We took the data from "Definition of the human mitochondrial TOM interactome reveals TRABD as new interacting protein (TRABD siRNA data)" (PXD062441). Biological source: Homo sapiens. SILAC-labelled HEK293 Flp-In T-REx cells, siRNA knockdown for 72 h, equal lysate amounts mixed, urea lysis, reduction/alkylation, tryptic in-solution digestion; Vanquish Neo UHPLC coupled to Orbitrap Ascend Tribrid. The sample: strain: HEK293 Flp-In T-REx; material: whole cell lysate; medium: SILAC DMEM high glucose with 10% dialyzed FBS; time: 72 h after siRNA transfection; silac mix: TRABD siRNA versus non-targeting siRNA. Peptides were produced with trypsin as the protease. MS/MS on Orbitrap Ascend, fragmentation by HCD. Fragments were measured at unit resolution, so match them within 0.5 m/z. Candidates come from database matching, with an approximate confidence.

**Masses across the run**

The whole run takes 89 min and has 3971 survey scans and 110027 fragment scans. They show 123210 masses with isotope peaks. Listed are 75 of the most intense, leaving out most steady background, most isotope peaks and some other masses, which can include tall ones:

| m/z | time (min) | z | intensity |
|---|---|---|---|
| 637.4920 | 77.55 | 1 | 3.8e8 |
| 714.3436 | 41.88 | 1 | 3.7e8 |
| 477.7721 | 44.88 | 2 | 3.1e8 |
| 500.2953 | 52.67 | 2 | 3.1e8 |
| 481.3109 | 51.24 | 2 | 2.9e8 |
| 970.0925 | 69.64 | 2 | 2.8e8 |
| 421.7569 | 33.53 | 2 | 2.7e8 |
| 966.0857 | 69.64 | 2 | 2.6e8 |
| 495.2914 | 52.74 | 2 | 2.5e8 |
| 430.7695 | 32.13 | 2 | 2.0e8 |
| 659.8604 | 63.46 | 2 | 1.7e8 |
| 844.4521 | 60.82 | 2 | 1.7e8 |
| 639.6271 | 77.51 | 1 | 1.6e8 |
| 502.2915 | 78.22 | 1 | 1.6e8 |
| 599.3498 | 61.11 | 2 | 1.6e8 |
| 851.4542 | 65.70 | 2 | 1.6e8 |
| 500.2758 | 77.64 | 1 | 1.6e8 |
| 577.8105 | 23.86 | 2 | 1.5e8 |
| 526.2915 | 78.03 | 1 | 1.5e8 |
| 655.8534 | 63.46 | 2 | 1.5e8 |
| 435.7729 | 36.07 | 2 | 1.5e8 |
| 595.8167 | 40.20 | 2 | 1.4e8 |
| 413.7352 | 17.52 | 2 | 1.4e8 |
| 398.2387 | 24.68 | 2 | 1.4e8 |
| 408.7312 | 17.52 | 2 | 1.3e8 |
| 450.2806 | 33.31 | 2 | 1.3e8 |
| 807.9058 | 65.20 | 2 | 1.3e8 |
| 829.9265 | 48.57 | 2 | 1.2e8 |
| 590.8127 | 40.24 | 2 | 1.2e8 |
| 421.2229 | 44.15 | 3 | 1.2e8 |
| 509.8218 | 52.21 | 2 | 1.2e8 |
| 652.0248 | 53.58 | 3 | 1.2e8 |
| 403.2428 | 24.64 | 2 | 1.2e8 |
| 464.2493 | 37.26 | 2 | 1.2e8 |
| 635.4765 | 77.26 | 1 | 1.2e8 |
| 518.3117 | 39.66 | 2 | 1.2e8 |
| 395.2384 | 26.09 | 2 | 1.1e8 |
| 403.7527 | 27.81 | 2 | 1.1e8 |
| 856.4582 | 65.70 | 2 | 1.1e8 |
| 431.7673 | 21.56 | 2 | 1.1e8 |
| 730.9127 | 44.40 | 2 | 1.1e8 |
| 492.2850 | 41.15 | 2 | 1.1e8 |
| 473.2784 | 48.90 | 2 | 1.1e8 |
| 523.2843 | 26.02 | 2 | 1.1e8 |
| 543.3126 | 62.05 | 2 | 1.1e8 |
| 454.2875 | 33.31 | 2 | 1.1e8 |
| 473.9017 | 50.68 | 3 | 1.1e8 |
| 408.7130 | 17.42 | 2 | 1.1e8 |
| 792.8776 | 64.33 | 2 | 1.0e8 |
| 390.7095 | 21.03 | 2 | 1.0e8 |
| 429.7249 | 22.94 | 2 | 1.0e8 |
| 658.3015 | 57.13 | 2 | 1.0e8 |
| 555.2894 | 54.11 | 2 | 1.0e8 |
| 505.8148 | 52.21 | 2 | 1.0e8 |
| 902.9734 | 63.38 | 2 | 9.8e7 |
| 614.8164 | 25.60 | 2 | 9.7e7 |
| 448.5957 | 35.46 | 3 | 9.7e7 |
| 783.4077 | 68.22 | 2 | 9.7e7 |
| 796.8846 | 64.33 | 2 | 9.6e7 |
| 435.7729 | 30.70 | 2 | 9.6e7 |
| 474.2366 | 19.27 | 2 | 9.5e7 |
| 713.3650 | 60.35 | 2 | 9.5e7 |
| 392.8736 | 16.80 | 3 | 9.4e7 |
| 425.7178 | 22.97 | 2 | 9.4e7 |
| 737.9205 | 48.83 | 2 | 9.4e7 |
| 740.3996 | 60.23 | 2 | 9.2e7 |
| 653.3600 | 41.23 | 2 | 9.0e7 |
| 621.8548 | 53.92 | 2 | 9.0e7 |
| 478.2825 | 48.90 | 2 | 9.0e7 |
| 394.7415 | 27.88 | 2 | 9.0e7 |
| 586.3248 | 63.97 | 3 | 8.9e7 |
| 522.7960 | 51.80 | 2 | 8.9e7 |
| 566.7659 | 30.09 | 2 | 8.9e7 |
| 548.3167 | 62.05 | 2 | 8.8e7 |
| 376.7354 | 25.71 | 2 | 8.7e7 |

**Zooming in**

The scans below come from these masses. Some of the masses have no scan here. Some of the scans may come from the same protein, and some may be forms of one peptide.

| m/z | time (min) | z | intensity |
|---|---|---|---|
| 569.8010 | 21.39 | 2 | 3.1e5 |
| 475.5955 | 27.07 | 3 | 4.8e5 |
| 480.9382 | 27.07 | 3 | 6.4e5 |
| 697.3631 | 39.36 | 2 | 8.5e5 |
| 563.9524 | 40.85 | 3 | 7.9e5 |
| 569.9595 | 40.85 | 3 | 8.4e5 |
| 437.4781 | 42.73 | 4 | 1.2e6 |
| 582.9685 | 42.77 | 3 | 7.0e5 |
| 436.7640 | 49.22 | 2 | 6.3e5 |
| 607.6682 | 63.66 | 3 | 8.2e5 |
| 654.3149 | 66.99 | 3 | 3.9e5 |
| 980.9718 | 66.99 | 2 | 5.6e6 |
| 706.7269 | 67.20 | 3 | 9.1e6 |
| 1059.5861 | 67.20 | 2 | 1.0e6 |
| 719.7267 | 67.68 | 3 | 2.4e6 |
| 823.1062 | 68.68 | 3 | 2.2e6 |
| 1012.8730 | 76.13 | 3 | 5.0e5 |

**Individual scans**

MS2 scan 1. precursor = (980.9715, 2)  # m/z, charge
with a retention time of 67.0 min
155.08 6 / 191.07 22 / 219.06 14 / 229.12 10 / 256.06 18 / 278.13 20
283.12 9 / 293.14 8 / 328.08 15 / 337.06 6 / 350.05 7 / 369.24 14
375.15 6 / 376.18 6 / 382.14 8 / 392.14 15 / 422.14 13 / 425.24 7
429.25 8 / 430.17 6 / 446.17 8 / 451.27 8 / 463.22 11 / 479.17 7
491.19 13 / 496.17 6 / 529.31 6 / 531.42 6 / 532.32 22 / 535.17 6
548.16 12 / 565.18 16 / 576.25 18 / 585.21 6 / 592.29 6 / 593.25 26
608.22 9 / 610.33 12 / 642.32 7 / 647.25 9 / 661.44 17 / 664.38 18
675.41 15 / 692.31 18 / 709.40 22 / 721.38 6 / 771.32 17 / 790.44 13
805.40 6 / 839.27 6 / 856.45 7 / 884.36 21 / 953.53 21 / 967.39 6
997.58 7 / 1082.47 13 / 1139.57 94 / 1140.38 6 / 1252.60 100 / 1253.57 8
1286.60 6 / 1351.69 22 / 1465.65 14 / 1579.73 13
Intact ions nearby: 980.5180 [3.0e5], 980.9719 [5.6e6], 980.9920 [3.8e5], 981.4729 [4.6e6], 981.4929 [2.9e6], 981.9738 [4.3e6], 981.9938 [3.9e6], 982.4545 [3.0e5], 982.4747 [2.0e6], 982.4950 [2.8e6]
Peptide call: AFYNNVLGEYEEYITK(+8.01) - confident, 99%
Fragment annotation:
m/z 155.08: y1+
m/z 191.07: a2+
m/z 219.06: b2+
m/z 256.06: y2+
m/z 369.24: y3+
m/z 382.14: b3+
m/z 479.17: b4-NH3+
m/z 496.17: b4+
m/z 532.32: y4+
m/z 592.29: b5-H2O+
m/z 593.25: b5-NH3+
m/z 610.33: b5+
m/z 661.44: y5+
m/z 692.31: b6-NH3+
m/z 709.40: b6+
m/z 790.44: y6+
m/z 805.40: b7-NH3+
m/z 953.53: y7+
m/z 1082.47: y8+
m/z 1139.57: y9+
m/z 1140.38: y9+ M+1
m/z 1252.60: y10+
m/z 1253.57: y10+ M+1
m/z 1351.69: y11+
m/z 1465.65: y12+
m/z 1579.73: y13+

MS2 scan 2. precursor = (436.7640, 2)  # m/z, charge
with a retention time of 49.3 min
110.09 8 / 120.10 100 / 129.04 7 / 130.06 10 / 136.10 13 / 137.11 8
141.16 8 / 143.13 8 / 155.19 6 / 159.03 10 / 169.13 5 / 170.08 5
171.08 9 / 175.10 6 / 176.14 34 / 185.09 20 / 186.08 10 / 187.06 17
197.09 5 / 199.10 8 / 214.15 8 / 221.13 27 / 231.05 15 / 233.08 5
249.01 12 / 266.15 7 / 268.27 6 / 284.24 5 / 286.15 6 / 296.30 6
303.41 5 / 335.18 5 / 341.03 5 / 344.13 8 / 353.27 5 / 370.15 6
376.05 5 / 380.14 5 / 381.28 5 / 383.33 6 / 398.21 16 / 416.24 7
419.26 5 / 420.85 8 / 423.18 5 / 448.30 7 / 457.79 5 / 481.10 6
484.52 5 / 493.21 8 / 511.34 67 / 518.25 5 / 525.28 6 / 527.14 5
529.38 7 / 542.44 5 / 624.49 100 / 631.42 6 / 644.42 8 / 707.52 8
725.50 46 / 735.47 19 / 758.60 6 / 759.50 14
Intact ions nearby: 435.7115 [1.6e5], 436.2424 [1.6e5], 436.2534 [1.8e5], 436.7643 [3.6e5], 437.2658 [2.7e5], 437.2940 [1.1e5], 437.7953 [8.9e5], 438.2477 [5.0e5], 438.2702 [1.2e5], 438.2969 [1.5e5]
Peptide call: FTILNVR(+10.01) - confident, 99%
Fragment annotation:
m/z 185.09: y1+
m/z 221.13: a2+
m/z 231.05: b2-H2O+
m/z 249.01: b2+
m/z 266.15: y2-H2O+
m/z 284.24: y2+
m/z 344.13: b3-H2O+
m/z 398.21: y3+
m/z 511.34: y4+
m/z 624.49: y5+
m/z 707.52: y6-H2O+
m/z 725.50: y6+

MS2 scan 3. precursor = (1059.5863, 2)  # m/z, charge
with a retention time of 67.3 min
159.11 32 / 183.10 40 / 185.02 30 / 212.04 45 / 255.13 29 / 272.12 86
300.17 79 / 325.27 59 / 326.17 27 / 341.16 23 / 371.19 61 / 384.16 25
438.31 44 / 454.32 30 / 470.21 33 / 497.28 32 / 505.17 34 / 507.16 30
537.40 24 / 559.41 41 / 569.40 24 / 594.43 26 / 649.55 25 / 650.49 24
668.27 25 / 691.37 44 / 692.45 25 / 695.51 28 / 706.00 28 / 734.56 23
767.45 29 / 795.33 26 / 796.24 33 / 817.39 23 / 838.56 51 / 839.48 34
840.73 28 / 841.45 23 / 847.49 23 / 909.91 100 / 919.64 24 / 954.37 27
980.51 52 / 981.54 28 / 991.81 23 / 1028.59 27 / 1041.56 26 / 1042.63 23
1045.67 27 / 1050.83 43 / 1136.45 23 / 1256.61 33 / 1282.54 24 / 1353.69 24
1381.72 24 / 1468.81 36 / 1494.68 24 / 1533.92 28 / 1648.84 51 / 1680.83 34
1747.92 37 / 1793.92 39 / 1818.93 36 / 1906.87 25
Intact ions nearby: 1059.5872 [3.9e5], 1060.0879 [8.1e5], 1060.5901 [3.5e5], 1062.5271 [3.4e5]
Peptide call: WLAVDYENVR(+10.01)PDIVLLGK(+8.01) - confident, 99%
Fragment annotation:
m/z 212.04: y2+
m/z 272.12: a2+
m/z 300.17: b2+
m/z 325.27: y3+
m/z 371.19: b3+
m/z 438.31: y4+
m/z 470.21: b4+
m/z 537.40: y5+
m/z 767.45: y13++
m/z 909.91: y16++
m/z 1028.59: y9+
m/z 1050.83: prec-H2O++
m/z 1256.61: b10+
m/z 1353.69: b11+
m/z 1468.81: b12+
m/z 1533.92: y13+
m/z 1648.84: y14+
m/z 1680.83: b14+
m/z 1747.92: y15+
m/z 1793.92: b15+
m/z 1818.93: y16+
m/z 1906.87: b16+

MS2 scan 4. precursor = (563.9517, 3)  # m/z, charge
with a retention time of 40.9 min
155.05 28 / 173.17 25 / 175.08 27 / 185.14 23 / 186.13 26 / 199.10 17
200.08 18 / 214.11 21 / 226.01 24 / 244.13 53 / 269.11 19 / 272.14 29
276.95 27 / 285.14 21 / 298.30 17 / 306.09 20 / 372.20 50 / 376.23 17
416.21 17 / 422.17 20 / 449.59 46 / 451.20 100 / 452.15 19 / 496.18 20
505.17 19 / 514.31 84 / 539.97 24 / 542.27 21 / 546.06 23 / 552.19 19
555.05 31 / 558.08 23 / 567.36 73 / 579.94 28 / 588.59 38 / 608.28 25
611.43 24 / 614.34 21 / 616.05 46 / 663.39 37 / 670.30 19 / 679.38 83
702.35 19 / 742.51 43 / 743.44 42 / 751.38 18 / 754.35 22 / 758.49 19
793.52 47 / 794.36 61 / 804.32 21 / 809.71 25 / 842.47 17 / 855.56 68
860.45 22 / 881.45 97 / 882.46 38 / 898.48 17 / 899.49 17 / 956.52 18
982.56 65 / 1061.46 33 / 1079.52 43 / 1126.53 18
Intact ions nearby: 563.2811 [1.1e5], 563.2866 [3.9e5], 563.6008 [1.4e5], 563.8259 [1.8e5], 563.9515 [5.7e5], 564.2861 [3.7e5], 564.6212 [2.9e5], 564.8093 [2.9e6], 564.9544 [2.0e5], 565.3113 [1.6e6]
Peptide call: KTVQGPPTSDDIFER - confident, 99%
Fragment annotation:
m/z 175.08: y1+
m/z 306.09: b6++
m/z 451.20: y3+
m/z 452.15: y3+ M+1
m/z 514.31: b5+
m/z 558.08: prec-H2O+++
m/z 579.94: y10-H2O++
m/z 588.59: y10++
m/z 611.43: b6+ or b12-H2O++
m/z 679.38: y5+
m/z 758.49: b14++
m/z 794.36: y6+
m/z 881.45: y7+
m/z 882.46: y7+ M+1
m/z 982.56: y8+
m/z 1079.52: y9+
m/z 1126.53: b11+

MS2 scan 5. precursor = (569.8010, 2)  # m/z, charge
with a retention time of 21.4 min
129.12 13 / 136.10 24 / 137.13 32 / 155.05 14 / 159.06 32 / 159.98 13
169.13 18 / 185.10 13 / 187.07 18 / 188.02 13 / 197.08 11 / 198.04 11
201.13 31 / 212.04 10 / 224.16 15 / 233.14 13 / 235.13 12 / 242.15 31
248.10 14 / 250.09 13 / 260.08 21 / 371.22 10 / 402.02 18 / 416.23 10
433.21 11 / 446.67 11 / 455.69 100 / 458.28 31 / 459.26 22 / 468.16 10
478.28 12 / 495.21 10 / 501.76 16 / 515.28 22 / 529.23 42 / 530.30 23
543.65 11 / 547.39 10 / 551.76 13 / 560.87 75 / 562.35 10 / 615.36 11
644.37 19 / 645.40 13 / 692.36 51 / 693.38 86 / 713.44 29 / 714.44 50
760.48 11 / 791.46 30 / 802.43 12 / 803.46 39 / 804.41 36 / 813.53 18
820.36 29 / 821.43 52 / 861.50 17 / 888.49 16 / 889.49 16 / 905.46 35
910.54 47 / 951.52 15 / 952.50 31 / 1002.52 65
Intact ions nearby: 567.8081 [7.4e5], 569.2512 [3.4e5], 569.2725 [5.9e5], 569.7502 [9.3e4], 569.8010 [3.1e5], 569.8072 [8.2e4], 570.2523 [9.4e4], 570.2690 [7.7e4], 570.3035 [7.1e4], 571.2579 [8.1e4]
Peptide call: K(+8.01)PNFEVGSSR(+10.01) - confident, 99%
Fragment annotation:
m/z 185.10: y1+
m/z 416.23: y4+
m/z 478.28: b4-NH3+
m/z 495.21: b4+
m/z 501.76: y9++
m/z 515.28: y5+
m/z 560.87: prec-H2O++
m/z 644.37: y6+
m/z 791.46: y7+
m/z 905.46: y8+
m/z 1002.52: y9+

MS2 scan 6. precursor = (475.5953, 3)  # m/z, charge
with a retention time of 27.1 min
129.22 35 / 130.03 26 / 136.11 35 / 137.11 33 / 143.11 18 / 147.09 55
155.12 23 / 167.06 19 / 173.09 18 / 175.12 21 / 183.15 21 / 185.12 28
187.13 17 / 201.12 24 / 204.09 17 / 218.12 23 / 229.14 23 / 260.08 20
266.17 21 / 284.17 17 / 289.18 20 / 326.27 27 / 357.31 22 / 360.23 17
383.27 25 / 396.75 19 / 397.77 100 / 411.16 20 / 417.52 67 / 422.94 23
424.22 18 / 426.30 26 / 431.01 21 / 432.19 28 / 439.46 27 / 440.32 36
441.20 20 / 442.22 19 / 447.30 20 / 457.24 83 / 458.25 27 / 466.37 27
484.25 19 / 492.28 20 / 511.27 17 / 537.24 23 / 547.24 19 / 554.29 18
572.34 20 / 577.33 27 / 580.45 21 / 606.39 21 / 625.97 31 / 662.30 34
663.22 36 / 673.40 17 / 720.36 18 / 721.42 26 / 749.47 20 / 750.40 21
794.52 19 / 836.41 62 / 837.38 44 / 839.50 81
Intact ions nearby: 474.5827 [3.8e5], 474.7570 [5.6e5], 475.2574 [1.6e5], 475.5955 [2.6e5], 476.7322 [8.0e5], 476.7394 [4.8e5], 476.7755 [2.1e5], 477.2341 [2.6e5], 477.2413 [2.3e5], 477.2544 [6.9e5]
Peptide call: SSPSVKPAVDPAAAK - confident, 99%
Fragment annotation:
m/z 129.22: y1-H2O+
m/z 147.09: y1+
m/z 175.12: b2+
m/z 201.12: y2-NH3+
m/z 218.12: y2+
m/z 289.18: y3+
m/z 360.23: y4+
m/z 457.24: y5+
m/z 484.25: y10++
m/z 554.29: y6-H2O+
m/z 572.34: y6+
m/z 577.33: y12++
m/z 625.97: y13++
m/z 839.50: y9+

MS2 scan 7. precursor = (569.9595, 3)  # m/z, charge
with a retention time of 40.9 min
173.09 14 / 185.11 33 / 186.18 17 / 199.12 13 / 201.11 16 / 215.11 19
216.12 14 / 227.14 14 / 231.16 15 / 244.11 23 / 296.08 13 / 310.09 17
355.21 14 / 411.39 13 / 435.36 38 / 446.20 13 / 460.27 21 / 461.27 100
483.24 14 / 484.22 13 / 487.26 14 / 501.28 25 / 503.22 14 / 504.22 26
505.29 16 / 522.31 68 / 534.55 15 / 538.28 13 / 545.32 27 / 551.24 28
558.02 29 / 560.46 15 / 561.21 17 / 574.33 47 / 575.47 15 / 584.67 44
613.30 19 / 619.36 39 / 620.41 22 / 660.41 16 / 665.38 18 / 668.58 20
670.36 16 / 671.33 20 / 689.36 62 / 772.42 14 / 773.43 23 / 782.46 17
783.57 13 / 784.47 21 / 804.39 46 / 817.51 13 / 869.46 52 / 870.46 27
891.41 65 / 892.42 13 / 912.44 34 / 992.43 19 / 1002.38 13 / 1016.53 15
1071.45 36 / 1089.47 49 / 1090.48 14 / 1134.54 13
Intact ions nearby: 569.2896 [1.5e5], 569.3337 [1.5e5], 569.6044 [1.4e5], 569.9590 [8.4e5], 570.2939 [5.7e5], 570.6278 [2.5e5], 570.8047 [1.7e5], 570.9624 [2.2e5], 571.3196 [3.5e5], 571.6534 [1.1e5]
Peptide call: K(+8.01)TVQGPPTSDDIFER(+10.01) - confident, 99%
Fragment annotation:
m/z 185.11: y1+
m/z 231.16: y3++
m/z 446.20: y7++
m/z 461.27: y3+
m/z 501.28: b10-H2O++
m/z 522.31: b5+
m/z 545.32: y9++
m/z 574.33: y4+
m/z 575.47: y4+ M+1
m/z 619.36: b6+
m/z 671.33: y5-H2O+
m/z 689.36: y5+
m/z 804.39: y6+
m/z 817.51: b8+
m/z 891.41: y7+
m/z 892.42: y7+ M+1
m/z 992.43: y8+
m/z 1089.47: y9+
m/z 1090.48: y9+ M+1
m/z 1134.54: b11+

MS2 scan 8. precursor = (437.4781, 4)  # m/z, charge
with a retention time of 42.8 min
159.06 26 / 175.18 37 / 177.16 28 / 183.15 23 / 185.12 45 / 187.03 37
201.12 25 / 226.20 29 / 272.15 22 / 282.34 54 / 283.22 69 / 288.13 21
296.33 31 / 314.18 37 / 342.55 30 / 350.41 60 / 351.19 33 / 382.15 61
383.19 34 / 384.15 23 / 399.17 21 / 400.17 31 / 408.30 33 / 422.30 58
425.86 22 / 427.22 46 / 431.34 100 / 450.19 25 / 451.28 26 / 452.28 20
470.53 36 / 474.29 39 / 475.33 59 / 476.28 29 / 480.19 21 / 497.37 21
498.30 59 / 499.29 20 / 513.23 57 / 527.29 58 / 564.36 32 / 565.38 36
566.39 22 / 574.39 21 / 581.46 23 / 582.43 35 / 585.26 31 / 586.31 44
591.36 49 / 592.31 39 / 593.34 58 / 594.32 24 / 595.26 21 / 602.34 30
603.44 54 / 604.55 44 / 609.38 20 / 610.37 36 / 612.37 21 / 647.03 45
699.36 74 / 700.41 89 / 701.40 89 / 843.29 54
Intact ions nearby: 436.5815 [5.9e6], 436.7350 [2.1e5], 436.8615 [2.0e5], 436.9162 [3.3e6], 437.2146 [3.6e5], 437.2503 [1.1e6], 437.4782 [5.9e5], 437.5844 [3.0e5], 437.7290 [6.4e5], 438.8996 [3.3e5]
Peptide call: YGAHNYHPLPVALER(+10.01) - confident, 99%
Fragment annotation:
m/z 185.12: y1+
m/z 272.15: b5++
m/z 314.18: y2+
m/z 422.30: b7++
m/z 427.22: y3+
m/z 480.19: y4-H2O+ or y12-H2O+++
m/z 498.30: y4+
m/z 499.29: y4+ M+1
m/z 527.29: b9++
m/z 843.29: b7+

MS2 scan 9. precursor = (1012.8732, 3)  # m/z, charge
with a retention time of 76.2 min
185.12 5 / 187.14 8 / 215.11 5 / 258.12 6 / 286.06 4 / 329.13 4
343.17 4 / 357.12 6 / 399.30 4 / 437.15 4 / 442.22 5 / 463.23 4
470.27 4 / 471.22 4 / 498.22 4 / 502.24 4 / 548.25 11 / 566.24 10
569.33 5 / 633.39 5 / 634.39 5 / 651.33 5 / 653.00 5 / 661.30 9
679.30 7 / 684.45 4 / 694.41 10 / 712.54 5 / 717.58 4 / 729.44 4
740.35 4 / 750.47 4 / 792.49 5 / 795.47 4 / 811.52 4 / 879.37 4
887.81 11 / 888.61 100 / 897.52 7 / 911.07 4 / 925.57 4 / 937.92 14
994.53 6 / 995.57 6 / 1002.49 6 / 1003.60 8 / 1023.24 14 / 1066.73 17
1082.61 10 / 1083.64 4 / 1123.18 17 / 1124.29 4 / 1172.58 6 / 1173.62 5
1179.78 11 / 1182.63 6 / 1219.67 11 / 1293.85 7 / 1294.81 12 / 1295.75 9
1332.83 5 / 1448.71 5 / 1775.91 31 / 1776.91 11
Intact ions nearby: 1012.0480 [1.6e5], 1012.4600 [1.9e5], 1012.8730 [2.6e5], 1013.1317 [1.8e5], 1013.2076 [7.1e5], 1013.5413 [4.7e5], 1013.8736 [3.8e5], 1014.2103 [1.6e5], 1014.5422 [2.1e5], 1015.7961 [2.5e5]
Peptide call: ESSFDIILSGLVPGSTTLHSAEILAEIAR(+10.01) - confident, 99%
Fragment annotation:
m/z 185.12: y1+
m/z 286.06: b3-H2O+
m/z 548.25: b5-H2O+
m/z 566.24: b5+
m/z 569.33: y5+
m/z 651.33: a6+
m/z 661.30: b6-H2O+
m/z 679.30: b6+
m/z 717.58: y13++
m/z 792.49: b7+
m/z 795.47: y7+
m/z 811.52: y15++
m/z 888.61: y17++
m/z 937.92: y18++
m/z 994.53: y19++
m/z 995.57: y9+
m/z 1023.24: y20++
m/z 1066.73: y21++
m/z 1082.61: y10+
m/z 1083.64: y10+ M+1
m/z 1123.18: y22++
m/z 1179.78: y23++
m/z 1219.67: y11+
m/z 1293.85: y25++
m/z 1332.83: y12+
m/z 1775.91: y17+
m/z 1776.91: y17+ M+1

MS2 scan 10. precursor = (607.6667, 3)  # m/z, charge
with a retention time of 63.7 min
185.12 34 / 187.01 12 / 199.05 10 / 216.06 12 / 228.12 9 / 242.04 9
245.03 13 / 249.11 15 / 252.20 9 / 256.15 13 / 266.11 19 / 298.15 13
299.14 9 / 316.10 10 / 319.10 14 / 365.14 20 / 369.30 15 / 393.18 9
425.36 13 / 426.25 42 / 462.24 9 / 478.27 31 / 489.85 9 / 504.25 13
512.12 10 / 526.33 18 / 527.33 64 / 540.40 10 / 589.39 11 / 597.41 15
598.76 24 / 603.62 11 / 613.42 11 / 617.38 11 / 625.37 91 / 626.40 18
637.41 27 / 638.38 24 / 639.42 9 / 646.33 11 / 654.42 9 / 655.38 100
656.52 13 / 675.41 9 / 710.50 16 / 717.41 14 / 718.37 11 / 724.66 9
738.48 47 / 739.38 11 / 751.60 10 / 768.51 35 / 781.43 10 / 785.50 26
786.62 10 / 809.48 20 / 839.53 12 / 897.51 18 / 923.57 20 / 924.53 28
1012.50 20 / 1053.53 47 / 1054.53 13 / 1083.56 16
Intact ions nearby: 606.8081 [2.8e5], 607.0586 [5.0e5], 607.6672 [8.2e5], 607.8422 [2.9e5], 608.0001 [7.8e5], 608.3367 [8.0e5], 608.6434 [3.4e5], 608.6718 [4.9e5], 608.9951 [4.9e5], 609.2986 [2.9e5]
Peptide call: HQVLFIADEIQTGLAR(+10.01) - confident, 99%
Fragment annotation:
m/z 185.12: y1+
m/z 249.11: b2-NH3+
m/z 256.15: y2+
m/z 266.11: b2+
m/z 365.14: b3+
m/z 369.30: y3+
m/z 426.25: y4+
m/z 478.27: b4+
m/z 527.33: y5+
m/z 598.76: y11++
m/z 625.37: b5+
m/z 626.40: b5+ M+1
m/z 637.41: y6-H2O+
m/z 655.38: y6+
m/z 656.52: y6+ M+1
m/z 738.48: b6+
m/z 739.38: b6+ M+1
m/z 768.51: y7+
m/z 781.43: a7+
m/z 809.48: b7+
m/z 897.51: y8+
m/z 924.53: b8+
m/z 1012.50: y9+
m/z 1053.53: b9+
m/z 1054.53: b9+ M+1
m/z 1083.56: y10+

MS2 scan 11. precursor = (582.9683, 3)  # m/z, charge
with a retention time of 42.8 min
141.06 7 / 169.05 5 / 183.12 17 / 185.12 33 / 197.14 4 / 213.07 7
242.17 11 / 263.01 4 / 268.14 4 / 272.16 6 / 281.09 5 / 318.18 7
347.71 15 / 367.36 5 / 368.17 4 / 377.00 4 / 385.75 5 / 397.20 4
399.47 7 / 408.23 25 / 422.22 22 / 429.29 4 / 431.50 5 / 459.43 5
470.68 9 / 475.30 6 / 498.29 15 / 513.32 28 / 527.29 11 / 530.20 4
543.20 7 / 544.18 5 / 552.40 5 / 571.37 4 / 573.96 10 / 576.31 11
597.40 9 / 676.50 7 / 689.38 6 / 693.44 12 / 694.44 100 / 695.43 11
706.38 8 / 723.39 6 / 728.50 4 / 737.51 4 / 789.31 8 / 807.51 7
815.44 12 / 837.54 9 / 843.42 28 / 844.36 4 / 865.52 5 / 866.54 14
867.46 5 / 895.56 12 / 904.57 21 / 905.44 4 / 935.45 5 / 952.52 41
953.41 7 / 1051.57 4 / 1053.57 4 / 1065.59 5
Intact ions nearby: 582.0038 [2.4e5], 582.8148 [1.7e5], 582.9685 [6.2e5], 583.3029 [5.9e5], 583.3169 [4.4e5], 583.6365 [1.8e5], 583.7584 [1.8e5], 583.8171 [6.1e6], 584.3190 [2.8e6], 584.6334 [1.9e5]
The same neutral mass as scan 8, in a different charge state and at about the same time. Shared peaks include scan 8's b5++, b7+, b7++, b9++, y1+ and y4+.
Peptide call: YGAHNYHPLPVALER(+10.01) - confident, 99%
Fragment annotation:
m/z 185.12: y1+
m/z 272.16: b5++
m/z 347.71: y6++
m/z 422.22: b7++
m/z 429.29: b4+
m/z 470.68: b8++
m/z 498.29: y4+
m/z 527.29: b9++
m/z 543.20: b5+
m/z 597.40: y5+
m/z 676.50: y6-H2O+
m/z 689.38: b6-NH3+
m/z 694.44: y6+
m/z 695.43: y6+ M+1
m/z 706.38: b6+
m/z 728.50: y12++
m/z 807.51: y7+
m/z 843.42: b7+
m/z 844.36: b7+ M+1
m/z 904.57: y8+
m/z 905.44: y8+ M+1
m/z 1053.57: b9+

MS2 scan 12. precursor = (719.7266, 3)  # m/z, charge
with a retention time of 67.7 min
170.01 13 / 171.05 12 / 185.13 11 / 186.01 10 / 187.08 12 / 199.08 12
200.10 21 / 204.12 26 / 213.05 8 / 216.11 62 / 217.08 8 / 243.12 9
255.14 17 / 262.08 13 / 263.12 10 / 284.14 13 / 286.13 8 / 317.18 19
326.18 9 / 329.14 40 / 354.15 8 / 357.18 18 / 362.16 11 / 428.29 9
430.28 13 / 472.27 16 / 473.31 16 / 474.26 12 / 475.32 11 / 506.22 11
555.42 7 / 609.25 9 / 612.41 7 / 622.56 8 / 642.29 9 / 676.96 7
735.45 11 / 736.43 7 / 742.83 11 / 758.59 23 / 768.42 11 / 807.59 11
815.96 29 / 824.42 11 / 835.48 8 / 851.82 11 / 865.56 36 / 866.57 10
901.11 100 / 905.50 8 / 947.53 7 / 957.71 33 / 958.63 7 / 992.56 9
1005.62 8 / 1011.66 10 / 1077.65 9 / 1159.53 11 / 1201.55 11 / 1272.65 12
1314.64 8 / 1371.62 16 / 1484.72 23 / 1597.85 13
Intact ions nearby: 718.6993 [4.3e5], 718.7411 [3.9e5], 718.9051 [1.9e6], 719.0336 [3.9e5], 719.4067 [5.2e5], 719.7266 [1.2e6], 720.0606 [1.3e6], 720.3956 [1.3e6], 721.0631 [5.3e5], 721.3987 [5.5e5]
Peptide call: (+57.02)-WLAVDYENVRPDIVLLGK - probable, 85%; alternatively anything else - unlikely, 15%
Fragment annotation:
m/z 187.08: y2-NH3+
m/z 204.12: y2+
m/z 216.11: a1+
m/z 317.18: y3+
m/z 329.14: a2+
m/z 357.18: b2+
m/z 428.29: b3+
m/z 430.28: y4+
m/z 506.22: y13+++ or y9++
m/z 555.42: y10++
m/z 612.41: y11++
m/z 642.29: b5+ or y6+
m/z 676.96: y12++
m/z 758.59: y13++ or b12++
m/z 815.96: y14++
m/z 865.56: y15++
m/z 901.11: y16++
m/z 957.71: y17++

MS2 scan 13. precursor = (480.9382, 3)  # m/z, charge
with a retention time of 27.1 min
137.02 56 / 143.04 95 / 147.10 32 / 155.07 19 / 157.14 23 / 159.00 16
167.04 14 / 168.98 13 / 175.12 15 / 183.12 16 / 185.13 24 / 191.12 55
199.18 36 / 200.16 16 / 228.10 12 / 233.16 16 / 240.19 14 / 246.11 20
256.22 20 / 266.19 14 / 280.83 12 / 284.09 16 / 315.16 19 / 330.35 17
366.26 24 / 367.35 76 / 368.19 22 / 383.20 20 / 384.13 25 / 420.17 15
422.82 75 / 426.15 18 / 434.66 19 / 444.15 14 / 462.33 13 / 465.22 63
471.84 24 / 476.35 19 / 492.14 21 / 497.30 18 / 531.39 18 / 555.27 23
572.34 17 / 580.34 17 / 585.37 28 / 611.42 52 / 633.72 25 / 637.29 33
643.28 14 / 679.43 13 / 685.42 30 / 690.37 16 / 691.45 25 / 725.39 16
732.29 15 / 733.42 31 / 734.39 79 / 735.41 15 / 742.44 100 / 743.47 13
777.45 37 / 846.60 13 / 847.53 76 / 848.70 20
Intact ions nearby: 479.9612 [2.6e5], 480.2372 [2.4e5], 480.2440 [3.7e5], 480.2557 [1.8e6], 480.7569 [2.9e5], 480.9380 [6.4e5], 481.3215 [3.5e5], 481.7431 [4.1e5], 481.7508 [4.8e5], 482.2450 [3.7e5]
Peptide call: SSPSVK(+8.01)PAVDPAAAK(+8.01) - confident, 99%
Fragment annotation:
m/z 147.10: a2+
m/z 155.07: y1+
m/z 157.14: b2-H2O+
m/z 175.12: b2+
m/z 465.22: y5+
m/z 580.34: y6+
m/z 585.37: y12++
m/z 679.43: y7+
m/z 691.45: b7+
m/z 847.53: y9+
m/z 848.70: y9+ M+1

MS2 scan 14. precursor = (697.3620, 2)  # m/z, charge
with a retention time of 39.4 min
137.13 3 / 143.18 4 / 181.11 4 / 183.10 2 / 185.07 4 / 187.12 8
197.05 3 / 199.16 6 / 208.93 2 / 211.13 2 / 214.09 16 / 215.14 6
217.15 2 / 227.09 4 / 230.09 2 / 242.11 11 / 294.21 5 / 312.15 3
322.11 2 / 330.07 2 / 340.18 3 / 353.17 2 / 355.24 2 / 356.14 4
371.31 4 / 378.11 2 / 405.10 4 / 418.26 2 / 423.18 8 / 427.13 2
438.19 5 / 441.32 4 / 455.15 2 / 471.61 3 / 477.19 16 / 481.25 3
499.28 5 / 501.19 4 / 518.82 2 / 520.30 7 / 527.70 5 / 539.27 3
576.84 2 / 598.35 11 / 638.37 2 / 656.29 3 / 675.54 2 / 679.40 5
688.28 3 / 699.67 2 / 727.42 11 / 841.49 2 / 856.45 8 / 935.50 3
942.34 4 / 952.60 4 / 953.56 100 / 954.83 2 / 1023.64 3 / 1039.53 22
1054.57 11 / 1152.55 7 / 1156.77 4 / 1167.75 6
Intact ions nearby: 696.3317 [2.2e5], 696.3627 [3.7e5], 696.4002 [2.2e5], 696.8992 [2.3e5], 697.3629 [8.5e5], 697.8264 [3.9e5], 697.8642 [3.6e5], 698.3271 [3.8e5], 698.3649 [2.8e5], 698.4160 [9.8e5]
Peptide call: EPLTPEEVQSVR(+10.01) - confident, 99%
Fragment annotation:
m/z 185.07: y1+
m/z 199.16: a2+
m/z 227.09: b2+
m/z 312.15: a3+
m/z 322.11: b3-H2O+
m/z 340.18: b3+
m/z 353.17: y3-H2O+
m/z 371.31: y3+
m/z 423.18: b4-H2O+
m/z 441.32: b4+
m/z 477.19: y8++
m/z 481.25: y4-H2O+
m/z 499.28: y4+
m/z 520.30: b5-H2O+
m/z 598.35: y5+
m/z 727.42: y6+
m/z 856.45: y7+
m/z 935.50: y8-H2O+
m/z 953.56: y8+
m/z 1023.64: b9+
m/z 1054.57: y9+
m/z 1167.75: y10+

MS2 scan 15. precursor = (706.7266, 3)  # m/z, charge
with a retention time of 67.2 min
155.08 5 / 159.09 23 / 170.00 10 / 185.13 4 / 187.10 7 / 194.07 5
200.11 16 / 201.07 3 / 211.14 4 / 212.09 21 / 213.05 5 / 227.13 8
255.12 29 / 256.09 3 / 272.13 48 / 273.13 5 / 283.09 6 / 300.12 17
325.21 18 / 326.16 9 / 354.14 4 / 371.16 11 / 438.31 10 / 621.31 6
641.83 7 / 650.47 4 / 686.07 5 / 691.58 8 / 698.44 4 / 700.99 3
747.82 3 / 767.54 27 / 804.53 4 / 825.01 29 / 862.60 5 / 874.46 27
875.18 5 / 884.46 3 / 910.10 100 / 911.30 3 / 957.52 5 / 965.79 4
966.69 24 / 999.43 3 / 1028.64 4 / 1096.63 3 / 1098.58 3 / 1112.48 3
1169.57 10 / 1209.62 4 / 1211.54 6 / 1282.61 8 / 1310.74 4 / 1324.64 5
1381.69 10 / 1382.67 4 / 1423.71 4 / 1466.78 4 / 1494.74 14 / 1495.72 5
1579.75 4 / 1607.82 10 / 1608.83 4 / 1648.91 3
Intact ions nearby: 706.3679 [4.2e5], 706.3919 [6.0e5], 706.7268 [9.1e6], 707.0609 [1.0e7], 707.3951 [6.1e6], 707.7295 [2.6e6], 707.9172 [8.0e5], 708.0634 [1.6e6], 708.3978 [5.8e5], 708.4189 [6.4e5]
Same neutral mass as scan 3, in a different charge state and at about the same time. Shared peaks include that scan's b3+, y2+, y3+, y4+, y9+, y13++, y14+ and y16++.
Peptide call: WLAVDYENVR(+10.01)PDIVLLGK(+8.01) - confident, 99%
Fragment annotation:
m/z 155.08: y1+
m/z 159.09: immonium W
m/z 194.07: y2-H2O+
m/z 212.09: y2+
m/z 272.13: a2+
m/z 300.12: b2+
m/z 325.21: y3+
m/z 371.16: b3+
m/z 438.31: y4+
m/z 621.31: y11++
m/z 650.47: y6+
m/z 686.07: y12++
m/z 767.54: y13++
m/z 825.01: y14++
m/z 862.60: y8+
m/z 874.46: y15++
m/z 910.10: y16++
m/z 957.52: y17-H2O++
m/z 966.69: y17++
m/z 1028.64: y9+
m/z 1648.91: y14+

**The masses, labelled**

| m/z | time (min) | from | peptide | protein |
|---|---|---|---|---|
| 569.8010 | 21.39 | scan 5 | K(+8.01)PNFEVGSSR(+10.01) | CIAPIN1 |
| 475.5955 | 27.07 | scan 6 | SSPSVKPAVDPAAAK | CIAPIN1 |
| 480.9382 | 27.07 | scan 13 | SSPSVK(+8.01)PAVDPAAAK(+8.01) | CIAPIN1 |
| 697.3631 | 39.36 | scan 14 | EPLTPEEVQSVR(+10.01) | CIAPIN1 |
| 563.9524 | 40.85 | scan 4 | KTVQGPPTSDDIFER | OAT |
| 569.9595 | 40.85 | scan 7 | K(+8.01)TVQGPPTSDDIFER(+10.01) | OAT |
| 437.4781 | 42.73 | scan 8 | YGAHNYHPLPVALER(+10.01) | OAT |
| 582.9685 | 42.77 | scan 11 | YGAHNYHPLPVALER(+10.01) | OAT |
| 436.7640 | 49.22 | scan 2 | FTILNVR(+10.01) | PTPN9 |
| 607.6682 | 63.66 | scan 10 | HQVLFIADEIQTGLAR(+10.01) | OAT |
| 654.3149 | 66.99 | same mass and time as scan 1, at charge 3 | AFYNNVLGEYEEYITK(+8.01) | OAT |
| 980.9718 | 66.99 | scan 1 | AFYNNVLGEYEEYITK(+8.01) | OAT |
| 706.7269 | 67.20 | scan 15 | WLAVDYENVR(+10.01)PDIVLLGK(+8.01) | OAT |
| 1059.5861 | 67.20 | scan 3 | WLAVDYENVR(+10.01)PDIVLLGK(+8.01) | OAT |
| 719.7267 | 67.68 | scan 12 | (+57.02)-WLAVDYENVRPDIVLLGK | OAT |
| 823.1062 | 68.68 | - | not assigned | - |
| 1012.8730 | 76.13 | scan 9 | ESSFDIILSGLVPGSTTLHSAEILAEIAR(+10.01) | CIAPIN1 |

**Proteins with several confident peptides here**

- Scans 1, 3, 4, 7, 8, 10, 11, 12 and 15: 5 peptides of Ornithine aminotransferase, mitochondrial (OAT, P04181). These scans cover residues 32-46, 50-64, 114-129, 256-271 and 275-292 of its 439 residues.
- Scans 5, 6, 9, 13 and 14: 4 peptides of Anamorsin (CIAPIN1, Q6FI81). These scans cover residues 57-85, 133-144, 163-172 and 182-196 of its 312 residues.